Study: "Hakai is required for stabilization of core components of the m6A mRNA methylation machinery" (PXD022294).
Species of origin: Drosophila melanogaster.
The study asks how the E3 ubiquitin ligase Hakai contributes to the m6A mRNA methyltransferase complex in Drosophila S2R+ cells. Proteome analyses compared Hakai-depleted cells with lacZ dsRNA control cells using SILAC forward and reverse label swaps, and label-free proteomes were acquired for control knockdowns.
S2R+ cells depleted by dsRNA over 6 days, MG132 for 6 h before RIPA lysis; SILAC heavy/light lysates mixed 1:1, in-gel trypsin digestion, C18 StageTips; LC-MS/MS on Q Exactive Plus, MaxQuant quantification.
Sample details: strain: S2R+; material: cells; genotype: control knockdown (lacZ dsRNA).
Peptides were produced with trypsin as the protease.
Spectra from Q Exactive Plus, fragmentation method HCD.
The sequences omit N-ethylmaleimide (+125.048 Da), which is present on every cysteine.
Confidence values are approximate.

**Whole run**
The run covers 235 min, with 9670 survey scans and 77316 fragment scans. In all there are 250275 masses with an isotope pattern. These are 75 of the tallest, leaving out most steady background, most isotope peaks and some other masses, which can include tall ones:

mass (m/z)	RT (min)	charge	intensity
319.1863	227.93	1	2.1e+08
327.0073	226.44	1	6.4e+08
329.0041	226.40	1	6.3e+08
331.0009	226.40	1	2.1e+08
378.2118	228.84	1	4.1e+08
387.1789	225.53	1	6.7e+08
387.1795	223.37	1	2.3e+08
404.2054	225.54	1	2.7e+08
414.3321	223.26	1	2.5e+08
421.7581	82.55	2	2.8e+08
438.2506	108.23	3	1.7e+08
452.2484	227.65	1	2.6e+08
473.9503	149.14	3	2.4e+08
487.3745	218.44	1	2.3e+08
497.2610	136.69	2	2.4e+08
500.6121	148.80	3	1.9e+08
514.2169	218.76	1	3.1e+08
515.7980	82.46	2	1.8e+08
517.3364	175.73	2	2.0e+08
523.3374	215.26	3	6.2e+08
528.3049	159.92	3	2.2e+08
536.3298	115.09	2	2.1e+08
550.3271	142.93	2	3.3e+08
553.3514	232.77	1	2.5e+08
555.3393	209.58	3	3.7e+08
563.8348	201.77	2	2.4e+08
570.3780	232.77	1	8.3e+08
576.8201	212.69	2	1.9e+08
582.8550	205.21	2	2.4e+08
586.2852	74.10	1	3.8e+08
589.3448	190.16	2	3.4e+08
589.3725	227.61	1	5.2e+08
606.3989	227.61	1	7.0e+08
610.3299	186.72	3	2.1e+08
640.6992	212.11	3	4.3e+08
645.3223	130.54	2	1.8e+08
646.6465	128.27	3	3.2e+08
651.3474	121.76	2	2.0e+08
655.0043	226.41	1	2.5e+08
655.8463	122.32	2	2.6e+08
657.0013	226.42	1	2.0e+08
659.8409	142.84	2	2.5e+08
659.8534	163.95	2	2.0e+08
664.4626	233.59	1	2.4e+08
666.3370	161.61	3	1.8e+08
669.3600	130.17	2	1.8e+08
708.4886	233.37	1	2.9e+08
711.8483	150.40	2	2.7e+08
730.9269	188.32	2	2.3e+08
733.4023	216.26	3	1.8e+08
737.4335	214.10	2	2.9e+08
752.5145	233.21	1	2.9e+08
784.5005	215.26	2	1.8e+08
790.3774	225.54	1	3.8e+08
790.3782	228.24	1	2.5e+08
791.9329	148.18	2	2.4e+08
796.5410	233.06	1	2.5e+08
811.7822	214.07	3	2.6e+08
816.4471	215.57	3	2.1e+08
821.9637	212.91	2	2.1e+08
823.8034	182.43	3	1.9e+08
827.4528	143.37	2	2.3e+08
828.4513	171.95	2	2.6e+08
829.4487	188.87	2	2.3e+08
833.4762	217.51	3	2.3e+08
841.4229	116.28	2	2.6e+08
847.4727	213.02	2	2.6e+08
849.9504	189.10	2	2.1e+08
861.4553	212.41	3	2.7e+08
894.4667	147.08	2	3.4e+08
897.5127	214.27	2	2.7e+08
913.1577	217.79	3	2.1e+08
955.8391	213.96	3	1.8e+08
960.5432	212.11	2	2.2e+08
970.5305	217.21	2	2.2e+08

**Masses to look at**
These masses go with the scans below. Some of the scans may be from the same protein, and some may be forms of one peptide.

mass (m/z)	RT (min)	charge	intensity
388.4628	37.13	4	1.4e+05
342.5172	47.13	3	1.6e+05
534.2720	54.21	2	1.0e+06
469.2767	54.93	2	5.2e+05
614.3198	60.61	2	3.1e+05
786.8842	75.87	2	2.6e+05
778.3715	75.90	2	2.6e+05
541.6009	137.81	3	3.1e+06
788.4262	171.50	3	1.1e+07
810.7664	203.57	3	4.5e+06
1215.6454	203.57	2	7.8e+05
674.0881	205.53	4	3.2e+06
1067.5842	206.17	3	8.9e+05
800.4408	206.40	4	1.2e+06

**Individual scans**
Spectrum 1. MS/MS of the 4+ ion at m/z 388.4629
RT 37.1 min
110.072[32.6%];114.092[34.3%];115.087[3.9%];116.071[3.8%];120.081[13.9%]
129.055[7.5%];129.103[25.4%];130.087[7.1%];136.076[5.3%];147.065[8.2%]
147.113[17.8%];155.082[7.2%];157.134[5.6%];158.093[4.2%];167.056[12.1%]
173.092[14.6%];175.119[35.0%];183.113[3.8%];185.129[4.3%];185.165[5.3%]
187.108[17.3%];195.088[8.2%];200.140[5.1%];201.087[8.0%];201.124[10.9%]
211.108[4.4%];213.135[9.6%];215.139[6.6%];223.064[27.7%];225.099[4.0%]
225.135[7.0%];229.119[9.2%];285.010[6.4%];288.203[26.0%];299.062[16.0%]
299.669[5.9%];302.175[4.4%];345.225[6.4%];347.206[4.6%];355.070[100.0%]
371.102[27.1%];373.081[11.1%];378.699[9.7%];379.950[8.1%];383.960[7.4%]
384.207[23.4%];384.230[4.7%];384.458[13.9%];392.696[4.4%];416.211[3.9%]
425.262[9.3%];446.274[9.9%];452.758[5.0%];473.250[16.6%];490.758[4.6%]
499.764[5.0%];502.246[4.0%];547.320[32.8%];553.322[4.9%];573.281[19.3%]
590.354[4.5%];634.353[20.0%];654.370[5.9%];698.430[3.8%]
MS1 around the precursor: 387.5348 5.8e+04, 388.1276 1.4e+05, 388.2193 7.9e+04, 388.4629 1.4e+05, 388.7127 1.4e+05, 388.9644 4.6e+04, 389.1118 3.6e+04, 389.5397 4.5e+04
Explained peaks: 110.072 = immonium H | 120.081 = immonium F | 158.093 = y1-NH3 | 175.119 = y1 | 213.135 = y3++ | 288.203 = y2 | 302.175 = y7+++ | 383.960 = precursor-H2O++++ | 384.207 = precursor-NH3++++ | 384.230 = y6++ | 384.458 = precursor-NH3++++ M+1 | 392.696 = b6++ | 425.262 = y3 | 452.758 = y7++ | 490.758 = b8-H2O++ | 499.764 = b8++ | 553.322 = y4 | 654.370 = y5
Likeliest peptide: FRQQSHLTQHLR
Assignment confidence: 99%
Protein: Jim, isoform F (jim, M9PGG2)

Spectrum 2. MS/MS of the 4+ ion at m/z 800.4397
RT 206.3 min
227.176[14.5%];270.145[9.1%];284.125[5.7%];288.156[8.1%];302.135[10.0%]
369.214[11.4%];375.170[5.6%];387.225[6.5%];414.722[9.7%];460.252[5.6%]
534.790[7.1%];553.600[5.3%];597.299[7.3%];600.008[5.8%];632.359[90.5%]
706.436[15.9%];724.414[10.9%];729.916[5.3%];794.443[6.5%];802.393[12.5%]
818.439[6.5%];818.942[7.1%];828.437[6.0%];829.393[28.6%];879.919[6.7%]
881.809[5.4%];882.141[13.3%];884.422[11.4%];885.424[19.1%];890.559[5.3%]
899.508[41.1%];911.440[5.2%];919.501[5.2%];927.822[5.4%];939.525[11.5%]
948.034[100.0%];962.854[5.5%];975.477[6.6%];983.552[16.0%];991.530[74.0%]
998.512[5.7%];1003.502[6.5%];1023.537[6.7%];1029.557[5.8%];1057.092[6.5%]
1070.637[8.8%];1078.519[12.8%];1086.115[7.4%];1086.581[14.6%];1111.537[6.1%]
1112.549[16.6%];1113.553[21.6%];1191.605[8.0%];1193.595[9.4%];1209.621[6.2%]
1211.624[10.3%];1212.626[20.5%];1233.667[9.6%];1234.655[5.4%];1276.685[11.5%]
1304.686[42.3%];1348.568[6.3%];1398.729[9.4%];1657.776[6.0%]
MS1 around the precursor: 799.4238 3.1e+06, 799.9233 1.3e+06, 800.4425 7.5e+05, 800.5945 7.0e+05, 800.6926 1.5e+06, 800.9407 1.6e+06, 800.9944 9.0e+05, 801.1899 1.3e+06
Explained peaks: 227.176 = b2 | 270.145 = int(STV-H2O) | 288.156 = int(STV) | 534.790 = b10-H2O++ | 600.008 = y16+++ | 632.359 = y17+++ | 729.916 = y13++ | 794.443 = y14++ | 881.809 = y24+++ | 882.141 = y24+++ M+1 | 899.508 = y16++ | 919.501 = y25+++ | 939.525 = y17-NH3++ | 948.034 = y17++ | 983.552 = y18++ | 991.530 = y27+++ | 1057.092 = y19++ | 1086.581 = b10 | 1276.685 = a12 | 1304.686 = b12
Likeliest peptide: LISELGRDTTFAPPLESTVRDTILAQNLK
Assignment confidence: 90%
Protein: Structural maintenance of chromosomes protein (glu, Q9V3A7)

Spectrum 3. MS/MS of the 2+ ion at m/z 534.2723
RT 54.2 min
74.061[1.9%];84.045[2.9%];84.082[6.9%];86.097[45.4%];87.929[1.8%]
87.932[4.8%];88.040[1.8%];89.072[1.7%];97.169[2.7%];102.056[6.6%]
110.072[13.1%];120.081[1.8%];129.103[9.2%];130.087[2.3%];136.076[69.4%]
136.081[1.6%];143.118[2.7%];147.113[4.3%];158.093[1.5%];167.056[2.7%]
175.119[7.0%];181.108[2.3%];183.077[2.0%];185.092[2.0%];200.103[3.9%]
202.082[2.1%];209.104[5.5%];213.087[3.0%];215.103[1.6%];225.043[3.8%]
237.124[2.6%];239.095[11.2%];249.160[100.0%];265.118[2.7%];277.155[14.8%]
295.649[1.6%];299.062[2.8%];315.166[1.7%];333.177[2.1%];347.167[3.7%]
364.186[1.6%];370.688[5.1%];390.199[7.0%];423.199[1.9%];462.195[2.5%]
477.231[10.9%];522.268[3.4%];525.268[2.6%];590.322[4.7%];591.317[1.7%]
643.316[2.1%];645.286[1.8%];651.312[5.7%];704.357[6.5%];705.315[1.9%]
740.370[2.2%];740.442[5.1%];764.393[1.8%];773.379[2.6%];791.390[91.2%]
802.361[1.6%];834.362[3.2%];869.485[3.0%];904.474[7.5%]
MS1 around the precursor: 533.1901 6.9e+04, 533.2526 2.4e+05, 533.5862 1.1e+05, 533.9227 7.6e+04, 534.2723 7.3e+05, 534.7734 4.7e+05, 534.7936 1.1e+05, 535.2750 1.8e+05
Explained peaks: 84.045 = immonium E-H2O | 84.082 = immonium K-NH3 | 86.097 = immonium L/I | 102.056 = immonium E | 129.103 = y1-H2O | 130.087 = y1-NH3 | 136.076 = immonium Y | 147.113 = y1 | 202.082 = int(SN) | 249.160 = a2 | 277.155 = b2 | 315.166 = y3-H2O | 333.177 = y3 | 364.186 = b3 | 390.199 = y4 | 477.231 = y5 | 525.268 = precursor-H2O++ | 591.317 = b5 | 704.357 = y7 | 773.379 = y8-H2O | 791.390 = y8 | 904.474 = y9
Likeliest peptide: YISNLSGGEK
Assignment confidence: 99%
Protein: Structural maintenance of chromosomes protein (glu, Q9V3A7)
Likely also present: HAVDVEIEDKDGDR [z=3] - 175.119 = y1 | 209.104 = b2 | 347.167 = y3 | 423.199 = b4 | 462.195 = y4 | 522.268 = b5 | 651.312 = b6 | 705.315 = y6 | 764.393 = b7 | 834.362 = y7

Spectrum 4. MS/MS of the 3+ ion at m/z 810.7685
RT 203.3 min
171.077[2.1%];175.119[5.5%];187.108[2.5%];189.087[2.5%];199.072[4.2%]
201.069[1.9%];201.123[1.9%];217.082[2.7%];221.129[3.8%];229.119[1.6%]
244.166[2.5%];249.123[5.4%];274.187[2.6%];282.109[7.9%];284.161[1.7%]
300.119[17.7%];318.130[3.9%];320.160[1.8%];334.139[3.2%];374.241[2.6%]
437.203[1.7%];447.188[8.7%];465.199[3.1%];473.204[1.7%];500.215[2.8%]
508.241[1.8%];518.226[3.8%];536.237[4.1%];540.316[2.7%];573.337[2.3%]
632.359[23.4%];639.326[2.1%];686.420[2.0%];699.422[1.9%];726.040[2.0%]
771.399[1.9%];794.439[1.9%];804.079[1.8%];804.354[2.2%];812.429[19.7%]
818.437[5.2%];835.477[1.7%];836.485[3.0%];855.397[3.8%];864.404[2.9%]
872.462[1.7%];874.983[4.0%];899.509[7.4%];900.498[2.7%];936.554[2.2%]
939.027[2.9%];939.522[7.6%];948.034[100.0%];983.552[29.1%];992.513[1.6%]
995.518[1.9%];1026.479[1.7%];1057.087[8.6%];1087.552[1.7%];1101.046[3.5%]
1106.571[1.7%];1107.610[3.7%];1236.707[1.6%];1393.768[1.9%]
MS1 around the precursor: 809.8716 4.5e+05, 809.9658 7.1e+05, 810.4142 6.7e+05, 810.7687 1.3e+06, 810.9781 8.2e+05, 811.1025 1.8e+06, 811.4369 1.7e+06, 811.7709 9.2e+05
Compared with scan 2, this peptide measures about 768.45 Da lighter. Recurring here: that scan's y14++, y16++, y17++, y18++ and y19++. Moved by the same mass: that scan's b10 to 318.130 (b3 here), b12 to 536.237 (b5 here).
Explained peaks: 189.087 = a2 | 199.072 = b2-H2O | 201.123 = int(TV) | 217.082 = b2 | 221.129 = int(TF-CO) | 249.123 = int(TF) | 300.119 = b3-H2O | 318.130 = b3 | 320.160 = int(TFA) | 374.241 = y3 | 437.203 = a4 | 447.188 = b4-H2O | 465.199 = b4 | 508.241 = a5 | 518.226 = b5-H2O | 536.237 = b5 | 573.337 = y5 | 686.420 = y6 | 794.439 = y14++ | 899.509 = y16++ | 939.027 = y17-H2O++ | 939.522 = y17-NH3++ | 948.034 = y17++ | 983.552 = y18++ | 1057.087 = y19++ | 1107.610 = y20++
Likeliest peptide: DTTFAPPLESTVRDTILAQNLK
Assignment confidence: 90%
Protein: Structural maintenance of chromosomes protein (glu, Q9V3A7)

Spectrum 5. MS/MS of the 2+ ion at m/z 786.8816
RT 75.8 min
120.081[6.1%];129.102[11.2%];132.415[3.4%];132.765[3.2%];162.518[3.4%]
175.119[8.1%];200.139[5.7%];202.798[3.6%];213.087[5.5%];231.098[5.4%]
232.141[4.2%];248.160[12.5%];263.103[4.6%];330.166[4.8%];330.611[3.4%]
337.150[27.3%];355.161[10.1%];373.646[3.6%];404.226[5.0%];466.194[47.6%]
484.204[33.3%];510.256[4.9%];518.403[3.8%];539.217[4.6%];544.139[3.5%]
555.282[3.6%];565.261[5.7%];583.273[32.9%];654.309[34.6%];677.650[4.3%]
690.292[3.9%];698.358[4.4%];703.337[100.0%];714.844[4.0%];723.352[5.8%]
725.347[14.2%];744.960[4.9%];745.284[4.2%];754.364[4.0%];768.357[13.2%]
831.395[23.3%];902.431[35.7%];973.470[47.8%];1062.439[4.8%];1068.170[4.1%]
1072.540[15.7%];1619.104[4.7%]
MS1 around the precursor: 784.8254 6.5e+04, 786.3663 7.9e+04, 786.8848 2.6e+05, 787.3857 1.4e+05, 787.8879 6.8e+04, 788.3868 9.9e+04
Explained peaks: 175.119 = y1 | 213.087 = int(TE-H2O) | 231.098 = int(TE) | 232.141 = y2 | 330.166 = int(TEV) | 355.161 = b4-NH3 | 404.226 = y4 | 484.204 = b5-NH3 | 583.273 = b6-NH3 | 654.309 = b7-NH3 | 703.337 = y7 | 725.347 = b8-NH3 | 831.395 = y8 | 902.431 = y9 | 973.470 = y10 | 1072.540 = y11
Likeliest peptide: QAATEVAAQPSDATGR
Assignment confidence: 99%
Protein: Structural maintenance of chromosomes protein (glu, Q9V3A7)

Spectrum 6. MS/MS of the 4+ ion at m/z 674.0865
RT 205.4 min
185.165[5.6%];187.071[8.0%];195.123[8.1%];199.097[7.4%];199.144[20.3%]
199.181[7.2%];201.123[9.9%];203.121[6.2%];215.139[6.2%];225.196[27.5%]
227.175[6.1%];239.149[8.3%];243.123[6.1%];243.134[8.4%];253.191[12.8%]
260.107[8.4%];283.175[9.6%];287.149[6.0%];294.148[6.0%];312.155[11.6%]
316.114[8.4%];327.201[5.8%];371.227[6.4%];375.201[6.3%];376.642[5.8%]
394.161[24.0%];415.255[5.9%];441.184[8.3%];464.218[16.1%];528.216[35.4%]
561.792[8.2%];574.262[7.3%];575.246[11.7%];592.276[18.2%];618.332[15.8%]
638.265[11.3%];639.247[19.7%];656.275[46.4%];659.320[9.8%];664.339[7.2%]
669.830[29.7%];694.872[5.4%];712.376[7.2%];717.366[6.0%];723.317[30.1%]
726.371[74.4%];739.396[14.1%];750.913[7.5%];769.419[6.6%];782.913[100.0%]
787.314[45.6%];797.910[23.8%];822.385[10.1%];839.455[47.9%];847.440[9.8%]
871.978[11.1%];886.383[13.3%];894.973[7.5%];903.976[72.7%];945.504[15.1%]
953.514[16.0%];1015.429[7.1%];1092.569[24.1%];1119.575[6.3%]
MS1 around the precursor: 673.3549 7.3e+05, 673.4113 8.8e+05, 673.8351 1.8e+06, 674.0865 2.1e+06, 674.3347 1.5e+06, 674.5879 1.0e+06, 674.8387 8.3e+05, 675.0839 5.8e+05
Explained peaks: none made
Likeliest peptide: not identified

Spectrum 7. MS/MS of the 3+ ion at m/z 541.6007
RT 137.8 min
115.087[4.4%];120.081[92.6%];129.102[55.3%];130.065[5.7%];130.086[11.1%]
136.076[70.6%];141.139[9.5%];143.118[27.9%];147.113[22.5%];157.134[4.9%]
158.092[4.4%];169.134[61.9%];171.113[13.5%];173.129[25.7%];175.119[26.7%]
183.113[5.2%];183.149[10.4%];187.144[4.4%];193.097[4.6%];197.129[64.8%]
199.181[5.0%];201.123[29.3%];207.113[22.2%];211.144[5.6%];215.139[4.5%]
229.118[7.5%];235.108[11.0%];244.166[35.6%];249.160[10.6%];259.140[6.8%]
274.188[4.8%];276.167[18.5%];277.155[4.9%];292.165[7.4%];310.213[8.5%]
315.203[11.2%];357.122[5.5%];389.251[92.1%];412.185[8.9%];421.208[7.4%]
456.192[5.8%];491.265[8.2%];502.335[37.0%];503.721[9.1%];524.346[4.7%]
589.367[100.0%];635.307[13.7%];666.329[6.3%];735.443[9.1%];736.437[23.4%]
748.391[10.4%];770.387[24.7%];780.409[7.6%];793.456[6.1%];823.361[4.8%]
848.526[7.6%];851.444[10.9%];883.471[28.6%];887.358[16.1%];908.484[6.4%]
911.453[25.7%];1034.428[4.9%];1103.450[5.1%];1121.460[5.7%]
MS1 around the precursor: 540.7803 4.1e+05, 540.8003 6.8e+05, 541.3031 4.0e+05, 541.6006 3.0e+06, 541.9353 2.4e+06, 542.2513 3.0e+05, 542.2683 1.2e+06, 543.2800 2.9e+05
Explained peaks: 120.081 = immonium F | 136.076 = immonium Y | 158.092 = y1-NH3 | 173.129 = int(SI-CO) | 175.119 = y1 | 183.113 = int(SI-H2O) | 187.144 = int(IT-CO) | 197.129 = int(IT-H2O) | 201.123 = int(SI) | 207.113 = int(FS-CO) | 215.139 = int(IT) | 235.108 = int(FS) | 259.140 = y2-NH3 | 276.167 = y2 | 292.165 = b2 | 389.251 = y3 | 421.208 = b3 | 502.335 = y4 | 589.367 = y5 | 736.437 = y6 | 793.456 = y7 | 823.361 = b7-CH4SO | 887.358 = b7 | 908.484 = y8 | 1034.428 = b8 | 1103.450 = b9-H2O | 1121.460 = b9
Likeliest peptide: YKEFM(+15.99)DGFSIITR
Assignment confidence: 98%
Protein: Structural maintenance of chromosomes protein (glu, Q9V3A7)

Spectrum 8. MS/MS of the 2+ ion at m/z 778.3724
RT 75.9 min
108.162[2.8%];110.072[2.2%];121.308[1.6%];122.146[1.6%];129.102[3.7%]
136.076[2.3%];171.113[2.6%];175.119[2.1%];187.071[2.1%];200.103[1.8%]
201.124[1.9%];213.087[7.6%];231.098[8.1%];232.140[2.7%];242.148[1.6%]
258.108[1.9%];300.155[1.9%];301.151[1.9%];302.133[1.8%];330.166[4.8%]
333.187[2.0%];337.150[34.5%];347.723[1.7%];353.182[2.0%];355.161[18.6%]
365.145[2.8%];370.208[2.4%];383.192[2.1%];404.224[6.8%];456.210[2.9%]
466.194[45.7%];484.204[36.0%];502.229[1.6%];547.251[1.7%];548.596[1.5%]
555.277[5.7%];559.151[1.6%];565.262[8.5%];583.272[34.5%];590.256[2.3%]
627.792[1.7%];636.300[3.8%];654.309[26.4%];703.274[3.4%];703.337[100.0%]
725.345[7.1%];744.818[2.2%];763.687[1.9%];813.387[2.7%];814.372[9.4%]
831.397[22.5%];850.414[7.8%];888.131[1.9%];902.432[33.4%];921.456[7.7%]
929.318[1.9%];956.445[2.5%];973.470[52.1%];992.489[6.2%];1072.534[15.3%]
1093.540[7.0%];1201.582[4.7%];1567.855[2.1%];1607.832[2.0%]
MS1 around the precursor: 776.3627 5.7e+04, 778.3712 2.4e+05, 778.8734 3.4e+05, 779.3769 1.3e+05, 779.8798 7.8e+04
Relative to scan 5, this peptide measures about 17.02 Da lighter. Shared peaks include scan 5's y1, y2, y4, y7, y8, y9, y10 and y11.
Explained peaks: 171.113 = int(VA) | 175.119 = y1 | 187.071 = int(DA) | 200.103 = int(AQ) | 213.087 = int(TE-H2O) | 231.098 = int(TE) | 232.140 = y2 | 242.148 = int(VAA) | 300.155 = int(EVA) | 302.133 = int(ATE) | 330.166 = int(TEV) | 333.187 = y3 | 337.150 = b4-H2O | 355.161 = b4 | 370.208 = int(VAAQ) | 404.224 = y4 | 456.210 = a5 | 466.194 = b5-H2O | 484.204 = b5 | 502.229 = y5-NH3 | 555.277 = a6 | 565.262 = b6-H2O | 583.272 = b6 | 636.300 = b7-H2O | 654.309 = b7 | 703.337 = y7 | 725.345 = b8 | 813.387 = y8-H2O | 814.372 = y8-NH3 | 831.397 = y8 | 902.432 = y9 | 956.445 = y10-NH3 | 973.470 = y10 | 1072.534 = y11 | 1201.582 = y12
Likeliest peptide: (-17.03)-QAATEVAAQPSDATGR
Assignment confidence: 99%
Protein: Structural maintenance of chromosomes protein (glu, Q9V3A7)

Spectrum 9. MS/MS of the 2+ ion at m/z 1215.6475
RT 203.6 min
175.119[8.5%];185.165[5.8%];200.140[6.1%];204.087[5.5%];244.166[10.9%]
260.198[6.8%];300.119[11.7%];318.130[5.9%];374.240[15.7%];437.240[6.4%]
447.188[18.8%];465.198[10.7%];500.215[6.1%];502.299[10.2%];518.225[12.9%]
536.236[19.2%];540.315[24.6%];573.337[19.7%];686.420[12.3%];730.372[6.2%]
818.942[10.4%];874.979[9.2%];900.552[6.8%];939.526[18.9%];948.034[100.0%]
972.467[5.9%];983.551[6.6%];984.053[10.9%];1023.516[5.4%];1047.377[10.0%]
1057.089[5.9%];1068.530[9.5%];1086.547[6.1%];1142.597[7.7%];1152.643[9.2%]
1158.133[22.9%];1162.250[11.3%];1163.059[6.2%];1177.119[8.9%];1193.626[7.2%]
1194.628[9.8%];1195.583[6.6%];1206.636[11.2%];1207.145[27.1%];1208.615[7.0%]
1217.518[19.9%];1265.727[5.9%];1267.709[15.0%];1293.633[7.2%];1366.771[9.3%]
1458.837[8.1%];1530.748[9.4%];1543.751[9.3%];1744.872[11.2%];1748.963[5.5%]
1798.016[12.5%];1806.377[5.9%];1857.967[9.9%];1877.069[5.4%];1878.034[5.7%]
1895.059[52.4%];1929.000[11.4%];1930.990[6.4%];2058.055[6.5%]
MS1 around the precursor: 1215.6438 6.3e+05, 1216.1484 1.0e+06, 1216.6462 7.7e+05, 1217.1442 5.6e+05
Same neutral mass as scan 4, in a different charge state and at about the same time. The peaks in common include scan 4's b4, b5, y3, y5, y6, y17++, y18++ and y19++.
Explained peaks: 260.198 = y2 | 300.119 = b3-H2O | 318.130 = b3 | 374.240 = y3 | 437.240 = int(PPLE) | 447.188 = b4-H2O | 465.198 = b4 | 502.299 = y4 | 518.225 = b5-H2O | 536.236 = b5 | 573.337 = y5 | 686.420 = y6 | 900.552 = y8 | 939.526 = y17-NH3++ | 948.034 = y17++ | 972.467 = b9 | 983.551 = y18++ | 984.053 = y18++ M+1 | 1057.089 = y19++ | 1142.597 = b21++ | 1158.133 = y21++ | 1206.636 = precursor-H2O++ | 1207.145 = precursor-NH3++ | 1458.837 = y13 | 1530.748 = b14 | 1744.872 = b16 | 1798.016 = y16 | 1857.967 = b17 | 1878.034 = y17-NH3 | 1895.059 = y17 | 1929.000 = b18
Likeliest peptide: DTTFAPPLESTVRDTILAQNLK
Assignment confidence: 99%
Protein: Structural maintenance of chromosomes protein (glu, Q9V3A7)

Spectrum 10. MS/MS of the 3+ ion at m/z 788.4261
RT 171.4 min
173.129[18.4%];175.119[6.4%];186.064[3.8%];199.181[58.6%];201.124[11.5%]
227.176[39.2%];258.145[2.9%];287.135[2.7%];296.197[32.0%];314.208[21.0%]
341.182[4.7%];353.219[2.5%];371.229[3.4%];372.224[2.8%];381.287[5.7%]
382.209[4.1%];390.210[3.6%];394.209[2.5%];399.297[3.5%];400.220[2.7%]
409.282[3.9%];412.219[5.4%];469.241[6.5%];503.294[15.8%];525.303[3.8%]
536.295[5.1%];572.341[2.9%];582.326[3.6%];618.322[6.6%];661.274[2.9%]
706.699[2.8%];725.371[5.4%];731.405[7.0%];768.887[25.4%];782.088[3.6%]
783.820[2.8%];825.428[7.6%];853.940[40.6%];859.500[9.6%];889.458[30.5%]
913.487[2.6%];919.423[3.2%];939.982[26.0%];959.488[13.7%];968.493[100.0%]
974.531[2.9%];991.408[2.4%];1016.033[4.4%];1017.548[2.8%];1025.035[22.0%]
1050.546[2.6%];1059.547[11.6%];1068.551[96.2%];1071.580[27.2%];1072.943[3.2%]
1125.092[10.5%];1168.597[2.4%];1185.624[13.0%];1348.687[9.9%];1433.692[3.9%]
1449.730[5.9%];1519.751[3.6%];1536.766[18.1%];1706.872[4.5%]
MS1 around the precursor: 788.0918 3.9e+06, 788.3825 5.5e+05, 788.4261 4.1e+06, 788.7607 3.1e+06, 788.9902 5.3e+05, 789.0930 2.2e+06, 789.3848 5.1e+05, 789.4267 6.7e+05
Explained peaks: none made
Likeliest peptide: none found

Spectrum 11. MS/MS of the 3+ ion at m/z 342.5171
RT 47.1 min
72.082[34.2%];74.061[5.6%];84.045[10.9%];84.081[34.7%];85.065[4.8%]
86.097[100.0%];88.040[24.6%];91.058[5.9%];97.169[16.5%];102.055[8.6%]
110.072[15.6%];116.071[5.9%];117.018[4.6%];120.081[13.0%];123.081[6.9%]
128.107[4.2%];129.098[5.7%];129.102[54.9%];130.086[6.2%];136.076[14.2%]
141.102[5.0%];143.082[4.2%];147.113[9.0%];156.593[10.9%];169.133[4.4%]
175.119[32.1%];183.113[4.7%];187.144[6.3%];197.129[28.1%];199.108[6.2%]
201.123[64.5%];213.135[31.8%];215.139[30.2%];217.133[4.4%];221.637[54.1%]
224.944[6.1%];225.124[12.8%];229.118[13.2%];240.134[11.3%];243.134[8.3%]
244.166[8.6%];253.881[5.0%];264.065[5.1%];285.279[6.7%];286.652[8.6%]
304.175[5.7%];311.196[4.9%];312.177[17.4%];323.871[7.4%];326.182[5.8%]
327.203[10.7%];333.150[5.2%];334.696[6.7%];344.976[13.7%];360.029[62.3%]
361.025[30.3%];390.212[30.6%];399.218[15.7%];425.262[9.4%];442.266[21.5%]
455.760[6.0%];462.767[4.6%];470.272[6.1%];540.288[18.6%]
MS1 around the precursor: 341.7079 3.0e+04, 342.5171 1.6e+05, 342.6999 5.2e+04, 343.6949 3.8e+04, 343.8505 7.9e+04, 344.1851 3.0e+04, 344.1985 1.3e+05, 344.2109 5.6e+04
Explained peaks: 84.045 = immonium E-H2O | 84.081 = immonium K-NH3 | 86.097 = immonium L/I | 88.040 = a1 | 102.055 = immonium E | 110.072 = immonium H | 156.593 = y2++ | 175.119 = y1 | 201.123 = a2 | 213.135 = y3++ | 229.118 = b2 | 304.175 = y7+++ | 312.177 = y2 | 326.182 = y5-NH3++ | 334.696 = y5++ | 390.212 = y6-H2O++ | 399.218 = y6++ | 425.262 = y3 | 455.760 = y7++ | 540.288 = y4
Likeliest peptide: DLEKDLHR
Assignment confidence: 99%
Protein: LD23009p (CG15447, Q9VRE4)

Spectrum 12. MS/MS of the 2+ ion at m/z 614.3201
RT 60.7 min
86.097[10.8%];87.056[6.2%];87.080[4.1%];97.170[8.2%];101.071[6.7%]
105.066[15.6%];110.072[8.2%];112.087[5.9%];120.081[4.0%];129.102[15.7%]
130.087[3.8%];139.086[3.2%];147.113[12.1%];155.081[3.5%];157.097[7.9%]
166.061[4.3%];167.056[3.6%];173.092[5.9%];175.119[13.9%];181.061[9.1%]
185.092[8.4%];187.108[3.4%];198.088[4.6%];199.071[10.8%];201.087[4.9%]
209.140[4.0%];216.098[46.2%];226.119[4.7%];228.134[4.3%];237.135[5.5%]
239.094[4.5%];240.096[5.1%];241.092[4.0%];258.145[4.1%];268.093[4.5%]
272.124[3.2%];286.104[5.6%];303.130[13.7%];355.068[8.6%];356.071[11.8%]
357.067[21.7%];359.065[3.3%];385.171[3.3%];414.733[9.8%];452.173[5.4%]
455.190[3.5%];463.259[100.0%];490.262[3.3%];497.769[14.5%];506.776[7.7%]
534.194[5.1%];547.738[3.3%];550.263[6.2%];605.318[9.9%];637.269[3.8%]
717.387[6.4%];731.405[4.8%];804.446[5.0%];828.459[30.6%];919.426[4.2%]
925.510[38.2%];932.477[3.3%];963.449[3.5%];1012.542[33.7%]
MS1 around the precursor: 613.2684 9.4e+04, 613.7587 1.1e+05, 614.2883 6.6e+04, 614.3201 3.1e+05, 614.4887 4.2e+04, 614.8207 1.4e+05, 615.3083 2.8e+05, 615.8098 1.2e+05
Explained peaks: 86.097 = immonium L/I | 101.071 = immonium Q | 112.087 = immonium R-NH3 | 157.097 = int(SP-CO) | 175.119 = y1 | 185.092 = int(SP) | 198.088 = b2-H2O | 199.071 = b2-NH3 | 216.098 = b2 | 286.104 = b3-NH3 | 303.130 = b3 | 414.733 = y7++ | 463.259 = y8++ | 497.769 = y9-H2O++ | 506.776 = y9++ | 605.318 = precursor-H2O++ | 731.405 = y6 | 828.459 = y7 | 925.510 = y8 | 1012.542 = y9
Likeliest peptide: SQSPPSEQIVR
Assignment confidence: 99%
Protein: Structural maintenance of chromosomes protein (glu, Q9V3A7)

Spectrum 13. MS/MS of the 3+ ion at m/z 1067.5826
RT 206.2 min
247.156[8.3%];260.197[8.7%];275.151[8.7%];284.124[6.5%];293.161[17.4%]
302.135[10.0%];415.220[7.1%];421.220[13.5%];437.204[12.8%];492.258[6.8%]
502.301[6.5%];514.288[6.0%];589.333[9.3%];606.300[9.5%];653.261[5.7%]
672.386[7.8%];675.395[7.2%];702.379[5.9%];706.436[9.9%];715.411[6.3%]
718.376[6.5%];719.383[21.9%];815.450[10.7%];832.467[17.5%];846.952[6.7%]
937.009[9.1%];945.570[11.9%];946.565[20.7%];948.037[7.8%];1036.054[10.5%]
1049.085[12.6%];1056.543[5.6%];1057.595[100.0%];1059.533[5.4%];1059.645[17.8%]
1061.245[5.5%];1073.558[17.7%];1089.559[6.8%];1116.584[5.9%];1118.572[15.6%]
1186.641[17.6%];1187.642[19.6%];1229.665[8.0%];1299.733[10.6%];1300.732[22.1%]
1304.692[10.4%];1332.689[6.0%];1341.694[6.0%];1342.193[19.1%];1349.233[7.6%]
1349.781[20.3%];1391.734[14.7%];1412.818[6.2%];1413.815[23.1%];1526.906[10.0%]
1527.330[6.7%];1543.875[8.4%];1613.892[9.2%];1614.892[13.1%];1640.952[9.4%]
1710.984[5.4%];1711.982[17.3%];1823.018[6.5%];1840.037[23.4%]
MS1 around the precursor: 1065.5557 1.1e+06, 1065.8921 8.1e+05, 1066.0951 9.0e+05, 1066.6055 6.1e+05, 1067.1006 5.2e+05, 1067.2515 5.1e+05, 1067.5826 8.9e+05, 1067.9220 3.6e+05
Explained peaks: 260.197 = y2 | 502.301 = y4 | 948.037 = y17++ | 1061.245 = precursor-NH3+++ | 1304.692 = b12 | 1349.233 = b25++
Likeliest peptide: LISELGRDTTFAPPLESTVRDTILAQNLK as its M+2 isotope
Assignment confidence: 60%
Protein: Structural maintenance of chromosomes protein (glu, Q9V3A7), if the peptide is right

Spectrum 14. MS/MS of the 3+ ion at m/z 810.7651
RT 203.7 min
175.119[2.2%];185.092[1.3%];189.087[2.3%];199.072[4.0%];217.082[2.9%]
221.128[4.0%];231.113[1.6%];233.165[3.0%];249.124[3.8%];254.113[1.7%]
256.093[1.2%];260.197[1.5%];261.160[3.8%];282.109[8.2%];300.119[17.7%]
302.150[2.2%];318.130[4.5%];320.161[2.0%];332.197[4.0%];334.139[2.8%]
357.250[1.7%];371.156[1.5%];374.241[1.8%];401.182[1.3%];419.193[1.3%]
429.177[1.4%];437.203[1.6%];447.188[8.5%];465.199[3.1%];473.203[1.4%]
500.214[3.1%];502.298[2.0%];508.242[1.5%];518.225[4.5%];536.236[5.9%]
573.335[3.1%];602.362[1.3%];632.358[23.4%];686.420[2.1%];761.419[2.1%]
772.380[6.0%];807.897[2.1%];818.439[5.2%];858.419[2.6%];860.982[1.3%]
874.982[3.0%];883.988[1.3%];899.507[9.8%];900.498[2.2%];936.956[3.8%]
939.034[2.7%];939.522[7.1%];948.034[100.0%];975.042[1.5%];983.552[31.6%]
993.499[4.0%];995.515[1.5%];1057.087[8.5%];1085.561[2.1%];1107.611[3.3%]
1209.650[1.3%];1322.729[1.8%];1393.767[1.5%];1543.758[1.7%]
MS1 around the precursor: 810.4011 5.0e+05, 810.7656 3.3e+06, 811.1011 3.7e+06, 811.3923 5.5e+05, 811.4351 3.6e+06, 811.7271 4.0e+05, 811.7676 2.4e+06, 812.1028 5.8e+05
The same neutral mass as scan 9, at another charge and at about the same time. The peaks in common include that scan's y2, y3, y4, y5, y6, y17++, y18++ and y19++.
Explained peaks: 189.087 = a2 | 199.072 = b2-H2O | 217.082 = b2 | 221.128 = int(TF-CO) | 231.113 = int(TF-H2O) | 249.124 = int(TF) | 260.197 = y2 | 300.119 = b3-H2O | 302.150 = int(TFA-H2O) | 318.130 = b3 | 320.161 = int(TFA) | 374.241 = y3 | 437.203 = a4 | 447.188 = b4-H2O | 465.199 = b4 | 502.298 = y4 | 508.242 = a5 | 518.225 = b5-H2O | 536.236 = b5 | 573.335 = y5 | 686.420 = y6 | 899.507 = y16++ | 939.034 = y17-H2O++ | 939.522 = y17-NH3++ | 948.034 = y17++ | 975.042 = y18-NH3++ | 983.552 = y18++ | 1057.087 = y19++ | 1107.611 = y20++
Likeliest peptide: DTTFAPPLESTVRDTILAQNLK
Assignment confidence: 90%
Protein: Structural maintenance of chromosomes protein (glu, Q9V3A7)

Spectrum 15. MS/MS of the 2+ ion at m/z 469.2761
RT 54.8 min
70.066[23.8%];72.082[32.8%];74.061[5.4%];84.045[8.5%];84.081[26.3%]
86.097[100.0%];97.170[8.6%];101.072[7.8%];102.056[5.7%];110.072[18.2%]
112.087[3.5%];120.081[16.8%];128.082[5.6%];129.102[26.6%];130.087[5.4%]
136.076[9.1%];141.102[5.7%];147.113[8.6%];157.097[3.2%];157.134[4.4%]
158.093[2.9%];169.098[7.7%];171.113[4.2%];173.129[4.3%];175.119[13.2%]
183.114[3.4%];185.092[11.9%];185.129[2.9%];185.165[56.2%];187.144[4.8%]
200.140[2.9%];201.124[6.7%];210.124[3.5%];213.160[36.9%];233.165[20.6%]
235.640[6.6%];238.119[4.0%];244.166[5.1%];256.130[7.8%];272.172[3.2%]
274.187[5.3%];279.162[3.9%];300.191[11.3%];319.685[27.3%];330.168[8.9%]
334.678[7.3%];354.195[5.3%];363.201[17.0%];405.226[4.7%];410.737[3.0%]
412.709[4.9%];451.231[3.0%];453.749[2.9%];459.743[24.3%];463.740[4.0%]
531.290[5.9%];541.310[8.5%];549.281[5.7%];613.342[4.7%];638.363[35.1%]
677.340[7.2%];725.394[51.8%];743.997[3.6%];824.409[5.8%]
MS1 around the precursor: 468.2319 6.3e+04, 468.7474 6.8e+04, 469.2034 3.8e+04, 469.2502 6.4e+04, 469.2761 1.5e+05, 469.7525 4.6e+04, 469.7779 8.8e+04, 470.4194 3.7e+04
Explained peaks: 70.066 = immonium P | 72.082 = immonium V | 74.061 = immonium T | 86.097 = immonium L/I | 112.087 = immonium R-NH3 | 141.102 = int(PA-CO) | 157.097 = int(SP-CO) | 158.093 = y1-NH3 | 169.098 = int(PA) | 173.129 = int(IS-CO) | 175.119 = y1 | 183.114 = int(IS-H2O) | 185.092 = int(SP) | 185.165 = a2 | 201.124 = int(IS) | 213.160 = b2 | 235.640 = y4++ | 238.119 = int(SPA-H2O) | 256.130 = int(SPA) | 272.172 = y2 | 300.191 = b3 | 319.685 = y6++ | 354.195 = y7-H2O++ | 363.201 = y7++ | 410.737 = y8-H2O++ | 541.310 = y5 | 638.363 = y6 | 725.394 = y7
Likeliest peptide: VISPAPTPR
Assignment confidence: 99%
Protein: LD23009p (CG15447, Q9VRE4)

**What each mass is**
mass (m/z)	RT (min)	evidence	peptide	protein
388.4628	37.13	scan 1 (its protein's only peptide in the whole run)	FRQQSHLTQHLR	jim (rests on one peptide)
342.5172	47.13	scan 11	DLEKDLHR	LD23009p (Q9VRE4)
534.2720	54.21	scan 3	YISNLSGGEK	glu
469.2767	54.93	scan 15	VISPAPTPR	LD23009p (Q9VRE4)
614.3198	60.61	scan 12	SQSPPSEQIVR	glu
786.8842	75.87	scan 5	QAATEVAAQPSDATGR	glu
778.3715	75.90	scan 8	(-17.03)-QAATEVAAQPSDATGR	glu
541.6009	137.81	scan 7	YKEFM(+15.99)DGFSIITR	glu
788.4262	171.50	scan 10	not assigned	-
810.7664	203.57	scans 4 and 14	DTTFAPPLESTVRDTILAQNLK	glu
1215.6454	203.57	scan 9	DTTFAPPLESTVRDTILAQNLK	glu
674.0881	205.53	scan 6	not assigned	-
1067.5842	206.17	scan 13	LISELGRDTTFAPPLESTVRDTILAQNLK as its M+2 isotope (uncertain)	glu, if the peptide is right
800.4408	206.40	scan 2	LISELGRDTTFAPPLESTVRDTILAQNLK	glu

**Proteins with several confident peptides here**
- Scans 2, 3, 4, 5, 7, 8, 9, 12 and 14: 6 peptides of Structural maintenance of chromosomes protein (glu, Q9V3A7). These scans cover residues 1147-1159, 1202-1211 and 1335-1390 of its 1409 residues. Scan 13 may belong here too.
- Scans 11 and 15: 2 peptides of LD23009p (CG15447, Q9VRE4). These scans cover residues 48-55 and 110-118 of its 436 residues.